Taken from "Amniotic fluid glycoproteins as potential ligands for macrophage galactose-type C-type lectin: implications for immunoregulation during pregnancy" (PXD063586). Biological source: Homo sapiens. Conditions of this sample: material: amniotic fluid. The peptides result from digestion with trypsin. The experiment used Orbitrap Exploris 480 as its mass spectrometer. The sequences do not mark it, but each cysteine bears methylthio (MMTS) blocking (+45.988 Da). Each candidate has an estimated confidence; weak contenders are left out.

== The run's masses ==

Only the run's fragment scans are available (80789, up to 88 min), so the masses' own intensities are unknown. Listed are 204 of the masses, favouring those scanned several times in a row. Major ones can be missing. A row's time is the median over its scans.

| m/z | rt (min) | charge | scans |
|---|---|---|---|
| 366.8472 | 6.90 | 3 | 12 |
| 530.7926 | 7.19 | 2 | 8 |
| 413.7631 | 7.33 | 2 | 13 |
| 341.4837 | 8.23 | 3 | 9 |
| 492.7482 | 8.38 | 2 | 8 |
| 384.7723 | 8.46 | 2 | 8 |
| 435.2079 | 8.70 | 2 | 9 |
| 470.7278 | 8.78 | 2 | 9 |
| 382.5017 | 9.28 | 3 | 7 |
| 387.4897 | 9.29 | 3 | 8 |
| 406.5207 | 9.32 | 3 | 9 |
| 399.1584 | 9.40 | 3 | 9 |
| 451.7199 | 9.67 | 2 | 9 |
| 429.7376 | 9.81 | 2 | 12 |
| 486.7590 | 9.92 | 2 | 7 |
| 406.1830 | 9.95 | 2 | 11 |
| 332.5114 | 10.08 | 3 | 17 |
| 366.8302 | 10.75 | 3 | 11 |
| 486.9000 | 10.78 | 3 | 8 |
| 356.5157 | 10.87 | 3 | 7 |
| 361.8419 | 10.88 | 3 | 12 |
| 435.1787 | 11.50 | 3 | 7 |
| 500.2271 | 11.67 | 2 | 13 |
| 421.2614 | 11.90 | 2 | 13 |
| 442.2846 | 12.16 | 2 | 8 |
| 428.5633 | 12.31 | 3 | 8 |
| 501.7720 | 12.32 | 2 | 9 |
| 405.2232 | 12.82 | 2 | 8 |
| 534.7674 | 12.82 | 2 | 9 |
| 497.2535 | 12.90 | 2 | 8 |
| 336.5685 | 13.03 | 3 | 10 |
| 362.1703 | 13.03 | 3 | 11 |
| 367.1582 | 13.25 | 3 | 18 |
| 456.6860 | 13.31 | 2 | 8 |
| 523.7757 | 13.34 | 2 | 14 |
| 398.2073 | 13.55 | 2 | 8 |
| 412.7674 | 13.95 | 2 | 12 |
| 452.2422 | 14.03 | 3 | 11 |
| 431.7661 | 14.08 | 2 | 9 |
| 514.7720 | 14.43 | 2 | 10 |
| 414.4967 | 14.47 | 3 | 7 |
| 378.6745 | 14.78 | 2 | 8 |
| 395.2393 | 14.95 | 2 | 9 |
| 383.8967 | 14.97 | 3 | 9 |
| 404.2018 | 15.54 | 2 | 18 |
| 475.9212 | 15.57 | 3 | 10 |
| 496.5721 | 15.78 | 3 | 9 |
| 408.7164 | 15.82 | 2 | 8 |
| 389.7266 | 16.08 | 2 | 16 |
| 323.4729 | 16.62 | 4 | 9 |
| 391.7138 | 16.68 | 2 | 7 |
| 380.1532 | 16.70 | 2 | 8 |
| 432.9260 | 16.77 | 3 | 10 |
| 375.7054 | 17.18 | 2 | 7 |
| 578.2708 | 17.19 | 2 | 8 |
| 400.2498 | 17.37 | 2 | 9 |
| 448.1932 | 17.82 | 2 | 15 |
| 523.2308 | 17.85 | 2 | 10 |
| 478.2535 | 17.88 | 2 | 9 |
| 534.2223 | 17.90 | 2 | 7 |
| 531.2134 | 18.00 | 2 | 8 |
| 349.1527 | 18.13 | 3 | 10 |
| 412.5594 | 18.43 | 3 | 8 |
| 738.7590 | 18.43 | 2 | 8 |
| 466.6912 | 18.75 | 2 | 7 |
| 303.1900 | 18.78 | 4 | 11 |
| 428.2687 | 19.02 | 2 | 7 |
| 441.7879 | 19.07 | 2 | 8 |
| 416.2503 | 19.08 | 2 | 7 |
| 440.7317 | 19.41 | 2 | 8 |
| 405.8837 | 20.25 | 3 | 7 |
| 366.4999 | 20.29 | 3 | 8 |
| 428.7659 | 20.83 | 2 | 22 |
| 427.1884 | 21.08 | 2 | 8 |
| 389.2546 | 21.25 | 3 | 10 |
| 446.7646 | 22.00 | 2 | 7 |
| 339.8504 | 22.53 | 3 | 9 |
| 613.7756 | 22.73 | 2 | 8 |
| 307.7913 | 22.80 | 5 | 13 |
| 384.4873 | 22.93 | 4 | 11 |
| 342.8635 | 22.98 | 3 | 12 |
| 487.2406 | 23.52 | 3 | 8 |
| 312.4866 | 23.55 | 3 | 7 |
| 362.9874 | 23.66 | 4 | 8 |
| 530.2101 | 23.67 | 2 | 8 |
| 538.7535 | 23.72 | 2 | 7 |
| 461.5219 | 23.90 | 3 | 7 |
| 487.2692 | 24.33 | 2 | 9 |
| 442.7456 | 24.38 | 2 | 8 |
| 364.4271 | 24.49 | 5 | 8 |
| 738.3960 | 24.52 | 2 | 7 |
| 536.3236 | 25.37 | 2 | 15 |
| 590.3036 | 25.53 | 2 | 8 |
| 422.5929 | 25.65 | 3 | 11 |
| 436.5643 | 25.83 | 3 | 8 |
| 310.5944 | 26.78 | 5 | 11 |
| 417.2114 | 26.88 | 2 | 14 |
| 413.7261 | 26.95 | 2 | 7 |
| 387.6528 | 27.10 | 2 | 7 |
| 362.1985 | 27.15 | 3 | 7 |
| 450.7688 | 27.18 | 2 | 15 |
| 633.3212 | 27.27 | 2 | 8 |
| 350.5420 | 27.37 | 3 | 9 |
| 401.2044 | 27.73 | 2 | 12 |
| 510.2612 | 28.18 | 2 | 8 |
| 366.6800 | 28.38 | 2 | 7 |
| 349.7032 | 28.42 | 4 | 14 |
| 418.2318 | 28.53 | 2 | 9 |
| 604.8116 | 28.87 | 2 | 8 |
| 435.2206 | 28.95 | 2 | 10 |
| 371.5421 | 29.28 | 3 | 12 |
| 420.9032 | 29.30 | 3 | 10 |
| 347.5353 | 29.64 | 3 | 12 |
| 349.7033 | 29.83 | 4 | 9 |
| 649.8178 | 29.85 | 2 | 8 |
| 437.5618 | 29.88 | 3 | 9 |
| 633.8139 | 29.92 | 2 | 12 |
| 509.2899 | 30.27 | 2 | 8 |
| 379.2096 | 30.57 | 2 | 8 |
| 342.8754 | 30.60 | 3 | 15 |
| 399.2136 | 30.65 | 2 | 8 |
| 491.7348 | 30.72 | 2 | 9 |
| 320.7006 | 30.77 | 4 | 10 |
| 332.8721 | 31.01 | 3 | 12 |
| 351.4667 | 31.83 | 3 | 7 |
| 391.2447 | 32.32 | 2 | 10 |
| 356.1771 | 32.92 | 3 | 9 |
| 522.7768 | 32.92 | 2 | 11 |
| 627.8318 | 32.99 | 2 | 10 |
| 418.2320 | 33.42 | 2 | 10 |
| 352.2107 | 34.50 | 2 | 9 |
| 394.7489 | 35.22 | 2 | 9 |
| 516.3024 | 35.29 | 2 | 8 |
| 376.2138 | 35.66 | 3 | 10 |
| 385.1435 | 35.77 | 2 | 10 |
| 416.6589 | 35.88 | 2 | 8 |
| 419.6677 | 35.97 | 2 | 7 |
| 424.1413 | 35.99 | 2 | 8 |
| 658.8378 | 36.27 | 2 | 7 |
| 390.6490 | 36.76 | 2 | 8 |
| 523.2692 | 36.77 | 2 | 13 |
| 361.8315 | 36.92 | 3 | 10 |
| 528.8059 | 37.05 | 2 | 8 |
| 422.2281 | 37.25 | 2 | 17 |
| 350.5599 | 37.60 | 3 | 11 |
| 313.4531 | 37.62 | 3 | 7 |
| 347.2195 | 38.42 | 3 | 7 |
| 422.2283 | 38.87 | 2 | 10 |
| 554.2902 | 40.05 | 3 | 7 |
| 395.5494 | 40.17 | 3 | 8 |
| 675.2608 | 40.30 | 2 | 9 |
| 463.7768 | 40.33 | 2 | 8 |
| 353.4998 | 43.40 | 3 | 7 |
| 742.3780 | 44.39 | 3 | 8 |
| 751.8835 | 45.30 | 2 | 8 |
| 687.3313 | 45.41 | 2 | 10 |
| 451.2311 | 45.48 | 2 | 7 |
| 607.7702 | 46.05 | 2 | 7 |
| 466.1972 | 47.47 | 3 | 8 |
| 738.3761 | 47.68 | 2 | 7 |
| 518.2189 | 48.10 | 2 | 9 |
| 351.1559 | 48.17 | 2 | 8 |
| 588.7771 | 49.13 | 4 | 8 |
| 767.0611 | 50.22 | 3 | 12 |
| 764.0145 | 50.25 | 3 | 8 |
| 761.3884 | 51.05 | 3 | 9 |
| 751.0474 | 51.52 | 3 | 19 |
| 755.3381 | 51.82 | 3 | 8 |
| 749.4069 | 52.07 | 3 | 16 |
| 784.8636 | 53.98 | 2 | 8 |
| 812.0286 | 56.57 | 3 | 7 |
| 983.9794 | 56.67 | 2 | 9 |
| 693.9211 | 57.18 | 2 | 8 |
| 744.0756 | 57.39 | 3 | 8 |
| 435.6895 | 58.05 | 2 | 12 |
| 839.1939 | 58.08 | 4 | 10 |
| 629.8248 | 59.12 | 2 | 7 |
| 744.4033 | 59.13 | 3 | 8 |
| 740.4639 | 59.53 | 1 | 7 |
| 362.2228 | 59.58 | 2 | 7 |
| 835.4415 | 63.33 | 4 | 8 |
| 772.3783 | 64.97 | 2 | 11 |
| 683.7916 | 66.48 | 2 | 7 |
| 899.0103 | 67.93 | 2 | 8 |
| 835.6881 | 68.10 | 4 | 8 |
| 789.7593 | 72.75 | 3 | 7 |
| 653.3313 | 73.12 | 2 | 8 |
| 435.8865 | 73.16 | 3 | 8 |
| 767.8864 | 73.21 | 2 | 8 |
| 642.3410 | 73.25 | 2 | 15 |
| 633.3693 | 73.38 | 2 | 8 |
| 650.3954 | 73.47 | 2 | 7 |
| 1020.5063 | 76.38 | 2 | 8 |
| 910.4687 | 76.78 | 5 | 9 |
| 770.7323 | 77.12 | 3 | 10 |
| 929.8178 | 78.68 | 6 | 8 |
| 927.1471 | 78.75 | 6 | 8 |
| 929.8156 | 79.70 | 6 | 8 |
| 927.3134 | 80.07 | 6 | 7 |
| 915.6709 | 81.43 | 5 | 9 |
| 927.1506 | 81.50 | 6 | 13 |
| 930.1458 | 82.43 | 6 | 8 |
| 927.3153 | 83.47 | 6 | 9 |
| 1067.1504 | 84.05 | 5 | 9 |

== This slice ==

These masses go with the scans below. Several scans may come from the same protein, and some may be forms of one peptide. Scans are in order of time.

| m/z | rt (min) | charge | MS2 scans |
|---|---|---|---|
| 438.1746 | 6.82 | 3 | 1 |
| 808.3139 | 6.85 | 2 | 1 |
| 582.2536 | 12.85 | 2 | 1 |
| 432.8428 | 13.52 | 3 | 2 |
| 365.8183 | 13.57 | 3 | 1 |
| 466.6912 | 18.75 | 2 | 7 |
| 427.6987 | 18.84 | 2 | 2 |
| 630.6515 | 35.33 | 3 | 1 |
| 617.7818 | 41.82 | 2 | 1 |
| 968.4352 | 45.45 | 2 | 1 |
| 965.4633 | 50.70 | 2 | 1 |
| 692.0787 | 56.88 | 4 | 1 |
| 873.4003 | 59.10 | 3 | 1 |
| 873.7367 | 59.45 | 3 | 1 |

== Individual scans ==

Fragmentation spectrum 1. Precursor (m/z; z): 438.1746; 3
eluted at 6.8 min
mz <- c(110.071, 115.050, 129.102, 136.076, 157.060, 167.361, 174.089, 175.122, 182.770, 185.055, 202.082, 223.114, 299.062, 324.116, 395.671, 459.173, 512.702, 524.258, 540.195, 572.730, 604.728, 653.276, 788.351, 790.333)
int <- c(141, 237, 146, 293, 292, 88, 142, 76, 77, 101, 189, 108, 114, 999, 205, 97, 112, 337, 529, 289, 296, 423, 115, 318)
Fragment assignments: 324.116 [y2] | 540.195 [y4] | 653.276 [y5] | 790.333 [y6] | 604.728 [y10-NH3++] | 395.671 [y6++] | 202.082 [b2] | 174.089 [a2] | 110.071 [imm H] | 512.702 [y8++] | 185.055 [b2-NH3] | 175.122 [y1]
Best candidate: SNSSM[Oxidation]HITDCR (0.99)

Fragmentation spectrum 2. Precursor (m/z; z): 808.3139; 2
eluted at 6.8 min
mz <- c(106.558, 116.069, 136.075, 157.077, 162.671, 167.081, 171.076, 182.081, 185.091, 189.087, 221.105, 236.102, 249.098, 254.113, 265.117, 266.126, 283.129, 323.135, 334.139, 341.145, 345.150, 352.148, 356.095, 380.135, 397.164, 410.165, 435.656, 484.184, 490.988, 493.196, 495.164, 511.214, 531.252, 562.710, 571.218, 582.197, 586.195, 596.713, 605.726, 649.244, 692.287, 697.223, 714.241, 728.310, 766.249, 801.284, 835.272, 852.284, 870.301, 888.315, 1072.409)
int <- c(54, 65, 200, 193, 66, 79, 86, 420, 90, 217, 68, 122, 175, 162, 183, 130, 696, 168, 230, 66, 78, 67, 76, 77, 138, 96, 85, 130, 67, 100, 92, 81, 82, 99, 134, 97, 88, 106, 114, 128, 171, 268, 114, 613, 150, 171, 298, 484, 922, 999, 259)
Fragment assignments: 888.315 [b8] | 870.301 [b8-H2O] | 283.129 [y2] | 728.310 [y7] | 182.081 [y1] | 697.223 [b6-NH3] | 1072.409 [b10] | 189.087 [int ST] | 136.075 [imm Y] | 265.117 [y2-H2O] | 249.098 [b2-NH3] | 801.284 [b7] | 397.164 [b3] | 571.218 [b11-H2O++] | 484.184 [b9-H2O++] | 266.126 [b2] | 714.241 [b6] | 493.196 [b9++] | 582.197 [b5-NH3] | 495.164 [b4-NH3] | 185.091 [int SP] | 171.076 [int ST-H2O] | 435.656 [b8-H2O++] | 167.081 [int SP-H2O] | 380.135 [b3-NH3] | 352.148 [y3-H2O]
Best candidate: QHMDSDSSPSSSSTY (0.99)

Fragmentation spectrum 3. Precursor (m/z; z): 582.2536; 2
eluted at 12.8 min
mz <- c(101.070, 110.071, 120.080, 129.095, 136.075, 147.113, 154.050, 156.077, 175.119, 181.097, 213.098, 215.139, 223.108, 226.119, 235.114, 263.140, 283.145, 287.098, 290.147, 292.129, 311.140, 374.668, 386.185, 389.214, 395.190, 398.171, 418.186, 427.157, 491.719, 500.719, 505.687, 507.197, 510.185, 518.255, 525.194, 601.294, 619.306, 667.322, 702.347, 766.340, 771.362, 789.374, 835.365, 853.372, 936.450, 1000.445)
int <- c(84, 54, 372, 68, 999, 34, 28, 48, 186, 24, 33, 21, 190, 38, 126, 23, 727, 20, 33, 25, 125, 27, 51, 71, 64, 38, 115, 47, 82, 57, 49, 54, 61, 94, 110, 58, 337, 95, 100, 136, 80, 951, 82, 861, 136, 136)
Fragment assignments: 136.075 [imm Y] | 789.374 [y7-CH4SO] | 853.372 [y7] | 283.145 [a2] | 120.080 [imm F] | 619.306 [y5] | 175.119 [y1] | 1000.445 [y8] | 766.340 [y6] | 311.140 [b2] | 418.186 [y7-H2O++] | 702.347 [y6-CH4SO] | 518.255 [y4] | 835.365 [y7-H2O] | 491.719 [y8-H2O++] | 389.214 [y3] | 601.294 [y5-H2O] | 500.719 [y8++] | 398.171 [b3] | 290.147 [y2] | 374.668 [y6-H2O++]
Best candidate: YFSM[Oxidation]TEVDR (0.99)

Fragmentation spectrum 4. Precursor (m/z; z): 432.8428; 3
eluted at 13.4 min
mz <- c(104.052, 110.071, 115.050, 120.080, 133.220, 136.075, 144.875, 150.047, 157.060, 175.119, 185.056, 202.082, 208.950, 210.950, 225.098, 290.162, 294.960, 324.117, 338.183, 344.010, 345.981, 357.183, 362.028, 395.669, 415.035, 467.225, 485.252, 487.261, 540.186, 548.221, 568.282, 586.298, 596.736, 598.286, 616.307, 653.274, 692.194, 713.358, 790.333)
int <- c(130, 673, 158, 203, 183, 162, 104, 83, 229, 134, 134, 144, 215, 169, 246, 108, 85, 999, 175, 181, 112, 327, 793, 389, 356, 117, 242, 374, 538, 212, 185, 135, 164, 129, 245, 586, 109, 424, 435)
Against scan 1, this peptide measures about 16.00 Da lighter. Shared peaks include scan 1's b2, y1, y2, y4, y5, y6 and y6++.
Fragment assignments: 324.117 [y2] | 110.071 [imm H] | 653.274 [y5] | 540.186 [y4] | 790.333 [y6] | 395.669 [y6++] | 548.221 [y9++] | 596.736 [y10-NH3++] | 202.082 [b2] | 185.056 [b2-NH3] | 175.119 [y1] | 104.052 [imm M] | 467.225 [int HITD]
Best candidate: SNSSMHITDCR (0.99)

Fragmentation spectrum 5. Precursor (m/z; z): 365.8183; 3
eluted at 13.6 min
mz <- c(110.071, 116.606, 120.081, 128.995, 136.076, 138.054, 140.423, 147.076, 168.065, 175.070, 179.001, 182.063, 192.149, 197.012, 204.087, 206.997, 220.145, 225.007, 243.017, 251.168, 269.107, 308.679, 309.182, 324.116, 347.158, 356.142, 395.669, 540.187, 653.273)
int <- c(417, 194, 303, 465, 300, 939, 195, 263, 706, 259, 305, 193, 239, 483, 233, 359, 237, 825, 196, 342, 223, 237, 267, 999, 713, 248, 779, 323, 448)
Relative to scan 4, the neutral mass is about 201.07 Da lighter. Recurring here: that scan's y2, y4, y5 and y6++.
Fragment assignments: 324.116 [y2] | 395.669 [y6++] | 653.273 [y5] | 110.071 [imm H] | 540.187 [y4] | 147.076 [a2] | 175.070 [b2]
Best candidate: SSMHITDCR (0.99)

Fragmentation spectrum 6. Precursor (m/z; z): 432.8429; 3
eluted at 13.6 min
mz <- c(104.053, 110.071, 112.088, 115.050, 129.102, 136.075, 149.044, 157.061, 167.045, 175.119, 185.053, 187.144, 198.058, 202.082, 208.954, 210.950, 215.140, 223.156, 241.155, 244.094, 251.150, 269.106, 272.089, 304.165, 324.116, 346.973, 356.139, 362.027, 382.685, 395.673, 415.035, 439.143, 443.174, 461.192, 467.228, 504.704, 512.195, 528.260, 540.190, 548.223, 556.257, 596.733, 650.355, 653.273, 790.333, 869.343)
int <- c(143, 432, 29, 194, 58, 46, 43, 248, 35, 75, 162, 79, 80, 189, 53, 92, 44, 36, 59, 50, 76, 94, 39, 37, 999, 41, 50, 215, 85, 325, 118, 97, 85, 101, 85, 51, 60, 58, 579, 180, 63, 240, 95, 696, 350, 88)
Same precursor as scan 4 and at about the same time. Recurring here: that scan's b2, y1, y2, y4, y5, y6, y6++ and y9++.
Fragment assignments: 324.116 [y2] | 653.273 [y5] | 540.190 [y4] | 110.071 [imm H] | 790.333 [y6] | 395.673 [y6++] | 596.733 [y10-NH3++] | 202.082 [b2] | 548.223 [y9++] | 185.053 [b2-NH3] | 104.053 [imm M] | 461.192 [y7++] | 439.143 [y3] | 269.106 [int MH] | 443.174 [int SSMH] | 467.228 [int HITD] | 187.144 [int IT-CO] | 251.150 [int HI] | 175.119 [y1] | 504.704 [y8++] | 356.139 [int SMH] | 215.140 [int IT] | 272.089 [b3-NH3] | 223.156 [int HI-CO] | 112.088 [imm R-NH3]
Best candidate: SNSSMHITDCR (0.99)

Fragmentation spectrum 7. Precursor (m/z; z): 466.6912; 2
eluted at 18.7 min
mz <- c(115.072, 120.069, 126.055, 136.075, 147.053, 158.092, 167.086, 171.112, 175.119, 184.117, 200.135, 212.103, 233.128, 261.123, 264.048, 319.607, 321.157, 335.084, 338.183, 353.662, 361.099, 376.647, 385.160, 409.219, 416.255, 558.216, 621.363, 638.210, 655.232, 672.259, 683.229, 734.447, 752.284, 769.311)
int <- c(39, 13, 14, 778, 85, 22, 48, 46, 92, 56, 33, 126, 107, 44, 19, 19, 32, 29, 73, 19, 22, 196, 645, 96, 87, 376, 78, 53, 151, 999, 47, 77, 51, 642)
Fragment assignments: 672.259 [y5] | 136.075 [imm Y] | 385.160 [y6++] | 769.311 [y6] | 558.216 [y4] | 376.647 [y6-NH3++] | 655.232 [y5-NH3] | 212.103 [int PN] | 233.128 [a2] | 409.219 [y3] | 175.119 [y1] | 338.183 [y2] | 752.284 [y6-NH3] | 261.123 [b2] | 321.157 [y2-NH3] | 335.084 [int NCA] | 158.092 [y1-NH3] | 361.099 [int PNC] | 264.048 [int NC]
Best candidate: YPNCAYR (0.99)

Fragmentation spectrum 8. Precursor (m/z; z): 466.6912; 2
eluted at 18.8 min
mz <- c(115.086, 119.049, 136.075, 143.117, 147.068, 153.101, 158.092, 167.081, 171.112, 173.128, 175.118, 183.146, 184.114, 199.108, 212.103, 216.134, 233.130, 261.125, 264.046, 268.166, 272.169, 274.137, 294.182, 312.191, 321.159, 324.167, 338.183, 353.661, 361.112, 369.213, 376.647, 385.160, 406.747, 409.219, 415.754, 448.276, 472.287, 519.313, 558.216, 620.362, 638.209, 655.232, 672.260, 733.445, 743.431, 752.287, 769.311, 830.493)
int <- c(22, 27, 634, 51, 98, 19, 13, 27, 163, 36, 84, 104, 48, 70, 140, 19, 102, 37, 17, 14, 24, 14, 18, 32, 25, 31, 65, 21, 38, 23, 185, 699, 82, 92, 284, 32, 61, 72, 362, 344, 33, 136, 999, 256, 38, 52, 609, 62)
Same precursor as scan 7 and at about the same time. Shared peaks include scan 7's b2, y1, y2, y3, y4, y5, y6 and y6++.
Fragment assignments: 672.260 [y5] | 385.160 [y6++] | 136.075 [imm Y] | 769.311 [y6] | 558.216 [y4] | 376.647 [y6-NH3++] | 212.103 [int PN] | 655.232 [y5-NH3] | 233.130 [a2] | 409.219 [y3] | 175.118 [y1] | 338.183 [y2] | 752.287 [y6-NH3] | 261.125 [b2] | 321.159 [y2-NH3] | 264.046 [int NC] | 158.092 [y1-NH3]
Best candidate: YPNCAYR (0.99)

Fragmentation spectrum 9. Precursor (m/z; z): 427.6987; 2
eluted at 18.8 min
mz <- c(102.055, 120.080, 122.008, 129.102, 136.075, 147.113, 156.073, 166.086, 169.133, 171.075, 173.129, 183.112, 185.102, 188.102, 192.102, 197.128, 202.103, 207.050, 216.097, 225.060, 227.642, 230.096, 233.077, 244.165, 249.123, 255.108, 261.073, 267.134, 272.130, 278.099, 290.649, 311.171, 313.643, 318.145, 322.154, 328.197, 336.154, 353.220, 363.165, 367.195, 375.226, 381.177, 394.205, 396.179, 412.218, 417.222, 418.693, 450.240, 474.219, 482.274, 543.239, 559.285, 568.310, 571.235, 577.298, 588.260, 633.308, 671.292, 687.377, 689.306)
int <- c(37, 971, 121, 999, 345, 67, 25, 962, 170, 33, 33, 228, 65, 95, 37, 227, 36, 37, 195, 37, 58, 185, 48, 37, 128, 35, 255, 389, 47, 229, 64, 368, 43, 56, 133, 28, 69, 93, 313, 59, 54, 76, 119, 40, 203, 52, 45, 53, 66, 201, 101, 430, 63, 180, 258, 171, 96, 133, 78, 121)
Fragment assignments: 120.080 [imm F] | 166.086 [y1] | 559.285 [y5-H2O] | 267.134 [y2] | 311.171 [int PVN] | 363.165 [y3-H2O] | 577.298 [y5] | 261.073 [b2-NH3] | 278.099 [b2] | 197.128 [int PV] | 412.218 [int PVNT] | 216.097 [int NT] | 571.235 [b5-NH3] | 588.260 [b5] | 169.133 [int PV-CO] | 671.292 [b6-H2O] | 249.123 [y2-H2O] | 122.008 [a1] | 689.306 [b6] | 188.102 [int NT-CO] | 687.377 [y6-H2O] | 381.177 [y3] | 336.154 [b6-H2O++] | 474.219 [b4] | 418.693 [prec-H2O++]
Best candidate: CKPVNTF (0.85)

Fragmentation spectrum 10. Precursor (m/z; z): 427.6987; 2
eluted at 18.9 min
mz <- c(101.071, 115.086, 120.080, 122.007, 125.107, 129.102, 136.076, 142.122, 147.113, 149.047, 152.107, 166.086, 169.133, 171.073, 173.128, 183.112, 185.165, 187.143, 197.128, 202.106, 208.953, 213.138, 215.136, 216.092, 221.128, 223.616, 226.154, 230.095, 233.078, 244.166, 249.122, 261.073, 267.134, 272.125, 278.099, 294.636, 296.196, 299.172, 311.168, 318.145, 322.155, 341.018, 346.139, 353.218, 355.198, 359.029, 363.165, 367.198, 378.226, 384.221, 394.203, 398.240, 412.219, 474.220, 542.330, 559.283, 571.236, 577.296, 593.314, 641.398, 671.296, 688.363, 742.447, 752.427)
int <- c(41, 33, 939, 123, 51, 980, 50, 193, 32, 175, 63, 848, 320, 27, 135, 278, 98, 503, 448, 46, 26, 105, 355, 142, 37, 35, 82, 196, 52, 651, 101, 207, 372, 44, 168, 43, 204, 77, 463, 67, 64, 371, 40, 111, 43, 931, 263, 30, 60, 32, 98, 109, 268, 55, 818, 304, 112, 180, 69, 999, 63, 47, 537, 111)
The same precursor as scan 9 and at about the same time. Recurring here: scan 9's b2, b4, y1, y2 and y5.
Fragment assignments: 120.080 [imm F] | 166.086 [y1] | 311.168 [int PVN] | 267.134 [y2] | 559.283 [y5-H2O] | 412.219 [int PVNT] | 363.165 [y3-H2O] | 261.073 [b2-NH3] | 577.296 [y5] | 278.099 [b2] | 122.007 [a1] | 571.236 [b5-NH3] | 249.122 [y2-H2O] | 671.296 [b6-H2O] | 474.220 [b4] | 688.363 [y6-NH3] | 294.636 [b5++]
Best candidate: CKPVNTF (0.90)

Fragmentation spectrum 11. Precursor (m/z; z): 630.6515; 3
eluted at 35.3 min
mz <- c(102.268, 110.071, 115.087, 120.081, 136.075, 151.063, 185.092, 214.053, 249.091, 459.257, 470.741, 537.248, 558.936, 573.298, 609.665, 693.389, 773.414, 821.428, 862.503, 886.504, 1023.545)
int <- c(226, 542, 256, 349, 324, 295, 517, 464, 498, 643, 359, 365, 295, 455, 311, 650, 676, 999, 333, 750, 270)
Fragment assignments: 821.428 [y14++] | 886.504 [y8] | 773.414 [y7] | 459.257 [y4] | 110.071 [imm H] | 185.092 [b2-CH4SO] | 249.091 [b2] | 573.298 [y5] | 120.081 [imm F] | 1023.545 [y9]
Best candidate: TM[Oxidation]EQFTIHLTVNPQSK (0.90)

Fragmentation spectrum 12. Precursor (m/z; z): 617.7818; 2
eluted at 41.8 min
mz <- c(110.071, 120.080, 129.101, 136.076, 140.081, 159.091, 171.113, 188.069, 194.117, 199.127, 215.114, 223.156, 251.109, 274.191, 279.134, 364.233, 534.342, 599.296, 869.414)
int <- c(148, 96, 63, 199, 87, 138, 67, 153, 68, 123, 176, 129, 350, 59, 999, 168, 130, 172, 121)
Fragment assignments: 279.134 [y2] | 136.076 [imm Y] | 364.233 [b3] | 110.071 [imm H] | 534.342 [b5] | 223.156 [a2] | 869.414 [b8] | 171.113 [int VA]
Best candidate: HIIVACEGSPY (0.75)

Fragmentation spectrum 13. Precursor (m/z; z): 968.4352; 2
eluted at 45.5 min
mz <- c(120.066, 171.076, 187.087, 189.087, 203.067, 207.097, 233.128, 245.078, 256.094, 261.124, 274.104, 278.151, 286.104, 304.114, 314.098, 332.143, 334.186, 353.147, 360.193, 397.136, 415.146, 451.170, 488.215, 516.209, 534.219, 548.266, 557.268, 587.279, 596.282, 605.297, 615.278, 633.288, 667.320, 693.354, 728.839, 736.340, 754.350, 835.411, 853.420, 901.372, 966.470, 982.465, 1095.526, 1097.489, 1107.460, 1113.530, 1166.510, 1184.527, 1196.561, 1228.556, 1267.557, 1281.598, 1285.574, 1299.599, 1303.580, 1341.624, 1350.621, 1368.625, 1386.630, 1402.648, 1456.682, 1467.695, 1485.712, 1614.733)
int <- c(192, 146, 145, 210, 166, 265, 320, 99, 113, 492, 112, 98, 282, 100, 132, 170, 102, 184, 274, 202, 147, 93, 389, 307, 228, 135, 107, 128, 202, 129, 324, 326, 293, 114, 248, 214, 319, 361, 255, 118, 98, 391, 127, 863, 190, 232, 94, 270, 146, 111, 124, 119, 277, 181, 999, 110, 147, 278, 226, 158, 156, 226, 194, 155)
Fragment assignments: 1303.580 [y12] | 261.124 [int PY] | 633.288 [b6] | 615.278 [b6-H2O] | 233.128 [int PY-CO] | 516.209 [b5-H2O] | 667.320 [int PVHFDA] | 1368.625 [b13-H2O] | 1285.574 [y12-H2O] | 360.193 [int PYV] | 207.097 [y2] | 1113.530 [b10] | 534.219 [b5] | 1386.630 [b13] | 1467.695 [b14-H2O] | 189.087 [y2-H2O] | 596.282 [int PVHFD] | 1485.712 [b14] | 120.066 [y1] | 1107.460 [y10] | 353.147 [b4-H2O] | 1299.599 [b12] | 203.067 [int DS] | 1402.648 [y13] | 1614.733 [b15] | 548.266 [b10-H2O++] | 605.297 [a6] | 1095.526 [b10-H2O] | 1281.598 [b12-H2O] | 256.094 [b3-H2O] | 274.104 [b3] | 1228.556 [b11] | 557.268 [b10++] | 334.186 [int PVH] | 304.114 [y3-H2O] | 245.078 [int ED] | 966.470 [b9] | 451.170 [y4]
Best candidate: EGSPYVPVHFDASVEDST (0.99)

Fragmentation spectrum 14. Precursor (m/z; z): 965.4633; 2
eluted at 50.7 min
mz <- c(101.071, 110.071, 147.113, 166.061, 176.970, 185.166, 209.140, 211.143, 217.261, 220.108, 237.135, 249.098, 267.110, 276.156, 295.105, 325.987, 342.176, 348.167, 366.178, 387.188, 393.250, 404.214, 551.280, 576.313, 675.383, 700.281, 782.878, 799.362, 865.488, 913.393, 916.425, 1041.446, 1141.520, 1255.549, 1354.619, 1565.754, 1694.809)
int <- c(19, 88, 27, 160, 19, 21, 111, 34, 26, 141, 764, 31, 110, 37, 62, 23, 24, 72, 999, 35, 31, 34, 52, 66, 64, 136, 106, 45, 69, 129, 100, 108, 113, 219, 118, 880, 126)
Fragment assignments: 366.178 [b3] | 237.135 [b2] | 1255.549 [y10] | 700.281 [y5] | 913.393 [y7] | 1354.619 [y11] | 209.140 [a2] | 267.110 [int HE] | 1041.446 [y8] | 782.878 [y13++] | 110.071 [imm H] | 348.167 [b3-H2O] | 576.313 [b5] | 675.383 [b6] | 551.280 [y4] | 276.156 [y2] | 387.188 [y3-NH3] | 404.214 [y3] | 211.143 [int PL] | 249.098 [int HE-H2O] | 147.113 [y1] | 342.176 [int VQN] | 101.071 [imm Q]
Best candidate: VHEPLVDVQNVCFQEK (0.99)

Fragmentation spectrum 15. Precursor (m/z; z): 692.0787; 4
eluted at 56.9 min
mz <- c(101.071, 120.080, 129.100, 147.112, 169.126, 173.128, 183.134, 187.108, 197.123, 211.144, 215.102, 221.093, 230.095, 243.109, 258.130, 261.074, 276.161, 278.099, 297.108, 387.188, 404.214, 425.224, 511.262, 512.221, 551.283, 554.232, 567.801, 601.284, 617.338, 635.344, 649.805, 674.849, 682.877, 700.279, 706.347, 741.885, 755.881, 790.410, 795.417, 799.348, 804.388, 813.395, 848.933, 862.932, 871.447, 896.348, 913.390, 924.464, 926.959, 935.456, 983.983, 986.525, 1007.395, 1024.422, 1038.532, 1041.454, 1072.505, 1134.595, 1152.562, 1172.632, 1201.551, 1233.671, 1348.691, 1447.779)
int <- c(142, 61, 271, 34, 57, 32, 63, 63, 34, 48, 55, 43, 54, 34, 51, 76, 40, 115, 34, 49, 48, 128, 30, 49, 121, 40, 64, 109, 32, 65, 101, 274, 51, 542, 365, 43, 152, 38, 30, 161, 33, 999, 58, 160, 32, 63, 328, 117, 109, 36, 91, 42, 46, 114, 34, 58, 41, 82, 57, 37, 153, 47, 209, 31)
Relative to scan 14, this peptide measures about 835.37 Da heavier. Recurring here: scan 14's y1, y3, y4, y5, y7 and y8. Shifted by that mass: scan 14's b2 to 1072.505 (b9 here), b3 to 1201.551 (b10 here).
Fragment assignments: 813.395 [b14++] | 700.279 [y5] | 706.347 [b12++] | 913.390 [y7] | 799.348 [y6] | 862.932 [b15++] | 1201.551 [b10] | 755.881 [b13++] | 101.071 [imm Q] | 551.283 [y4] | 278.099 [b2] | 1024.422 [y8-NH3] | 926.959 [b16++] | 601.284 [b10++] | 649.805 [b11++] | 983.983 [b17++] | 261.074 [b2-NH3] | 187.108 [int VD-CO] | 120.080 [imm F] | 1041.454 [y8] | 215.102 [int VD] | 512.221 [y8-H2O++] | 387.188 [y3-NH3] | 211.144 [int PL] | 404.214 [y3] | 1072.505 [b9] | 935.456 [b8] | 243.109 [int QN] | 147.112 [y1] | 804.388 [b14-H2O++]
Best candidate: CKPVNTFVHEPLVDVQNVCFQEK (0.98)

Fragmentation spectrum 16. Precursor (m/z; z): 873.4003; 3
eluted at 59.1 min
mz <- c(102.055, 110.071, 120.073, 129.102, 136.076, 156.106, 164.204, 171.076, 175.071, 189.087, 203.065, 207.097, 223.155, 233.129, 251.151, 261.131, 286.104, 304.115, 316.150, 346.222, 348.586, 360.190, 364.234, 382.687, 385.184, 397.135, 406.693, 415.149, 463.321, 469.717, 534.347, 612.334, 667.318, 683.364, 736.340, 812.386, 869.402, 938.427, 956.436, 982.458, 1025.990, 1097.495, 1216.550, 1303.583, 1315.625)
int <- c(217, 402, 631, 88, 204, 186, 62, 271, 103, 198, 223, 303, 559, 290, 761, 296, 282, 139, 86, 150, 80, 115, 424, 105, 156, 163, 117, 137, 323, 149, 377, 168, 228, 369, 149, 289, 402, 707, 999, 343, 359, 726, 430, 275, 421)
Compared with scan 13, this peptide measures about 682.32 Da heavier. Shared peaks include scan 13's y2 and y12. Moved by the same mass: scan 13's b3 to 956.436 (b9 here), b5 to 1216.550 (b11 here), b6 to 1315.625 (b12 here).
Fragment assignments: 956.436 [b9] | 251.151 [b2] | 938.427 [b9-H2O] | 223.155 [a2] | 1216.550 [b11] | 364.234 [b3] | 1315.625 [b12] | 110.071 [imm H] | 869.402 [b8] | 534.347 [b5] | 1025.990 [b19-H2O++] | 982.458 [b18-H2O++] | 207.097 [y2] | 812.386 [b7] | 1303.583 [y12] | 667.318 [int PVHFDA] | 203.065 [int DS] | 102.055 [y1-H2O] | 136.076 [imm Y] | 189.087 [y2-H2O] | 346.222 [b3-H2O] | 469.717 [b9-H2O++] | 304.115 [y3-H2O] | 406.693 [b7++] | 360.190 [int PYV] | 175.071 [int DS-CO] | 316.150 [int SVE]
Best candidate: HIIVACEGSPYVPVHFDASVEDST (0.90)

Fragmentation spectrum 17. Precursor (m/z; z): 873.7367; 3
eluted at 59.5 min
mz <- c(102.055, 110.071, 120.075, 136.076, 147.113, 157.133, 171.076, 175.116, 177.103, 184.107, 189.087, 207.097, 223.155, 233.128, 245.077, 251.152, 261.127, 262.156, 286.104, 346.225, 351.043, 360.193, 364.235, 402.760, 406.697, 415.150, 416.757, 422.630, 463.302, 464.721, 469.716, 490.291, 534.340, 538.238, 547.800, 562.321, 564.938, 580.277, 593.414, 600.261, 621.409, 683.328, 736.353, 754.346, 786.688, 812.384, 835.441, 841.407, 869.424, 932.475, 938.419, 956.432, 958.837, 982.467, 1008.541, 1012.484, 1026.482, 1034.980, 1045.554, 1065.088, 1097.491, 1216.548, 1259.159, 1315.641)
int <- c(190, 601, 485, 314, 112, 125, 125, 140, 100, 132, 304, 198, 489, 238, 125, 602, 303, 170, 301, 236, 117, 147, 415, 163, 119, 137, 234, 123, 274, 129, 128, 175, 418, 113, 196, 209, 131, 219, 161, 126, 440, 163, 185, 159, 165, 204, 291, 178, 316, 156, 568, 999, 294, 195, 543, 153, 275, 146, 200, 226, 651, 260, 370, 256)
Fragment assignments: 956.432 [b9] | 251.152 [b2] | 110.071 [imm H] | 938.419 [b9-H2O] | 223.155 [a2] | 534.340 [b5] | 364.235 [b3] | 136.076 [imm Y] | 189.087 [y2-H2O] | 463.302 [b4] | 1216.548 [b11] | 1315.641 [b12] | 346.225 [b3-H2O] | 812.384 [b7] | 207.097 [y2] | 982.467 [b18-H2O++] | 102.055 [y1-H2O] | 683.328 [b6] | 360.193 [int PYV] | 1034.980 [b19++] | 469.716 [b9-H2O++] | 245.077 [int ED] | 406.697 [b7++]
Best candidate: HIIVACEGSPYVPVHFDASVEDST at M+1 (0.90)

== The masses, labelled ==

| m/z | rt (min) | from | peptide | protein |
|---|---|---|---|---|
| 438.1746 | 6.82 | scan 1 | SNSSM[Oxidation]HITDCR | RNASE1 |
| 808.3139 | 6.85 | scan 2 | QHMDSDSSPSSSSTY | RNASE1 |
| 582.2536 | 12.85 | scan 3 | YFSM[Oxidation]TEVDR | ARG1 |
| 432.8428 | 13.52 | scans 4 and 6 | SNSSMHITDCR | RNASE1 |
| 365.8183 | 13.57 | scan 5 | SSMHITDCR | RNASE1 |
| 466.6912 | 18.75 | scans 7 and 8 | YPNCAYR | RNASE1 |
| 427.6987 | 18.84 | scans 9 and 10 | CKPVNTF | RNASE1 |
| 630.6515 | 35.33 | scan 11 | TM[Oxidation]EQFTIHLTVNPQSK | ITIH1 |
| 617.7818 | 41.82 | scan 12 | HIIVACEGSPY (uncertain) | RNASE1, if the peptide is right |
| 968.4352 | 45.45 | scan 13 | EGSPYVPVHFDASVEDST | RNASE1 |
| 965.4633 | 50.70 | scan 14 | VHEPLVDVQNVCFQEK | RNASE1 |
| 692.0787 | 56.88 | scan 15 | CKPVNTFVHEPLVDVQNVCFQEK | RNASE1 |
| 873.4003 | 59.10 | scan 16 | HIIVACEGSPYVPVHFDASVEDST | RNASE1 |
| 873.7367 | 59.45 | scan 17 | HIIVACEGSPYVPVHFDASVEDST at M+1 | RNASE1 |

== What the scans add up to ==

- Scans 1, 2, 4, 5, 6, 7, 8, 9, 10, 13, 14, 15, 16 and 17: 9 peptides of Ribonuclease pancreatic (RNASE1, P07998). These scans cover residues 39-53, 68-90, 103-113, 120-126 and 133-156 of its 156 residues. Scan 12 may belong here too.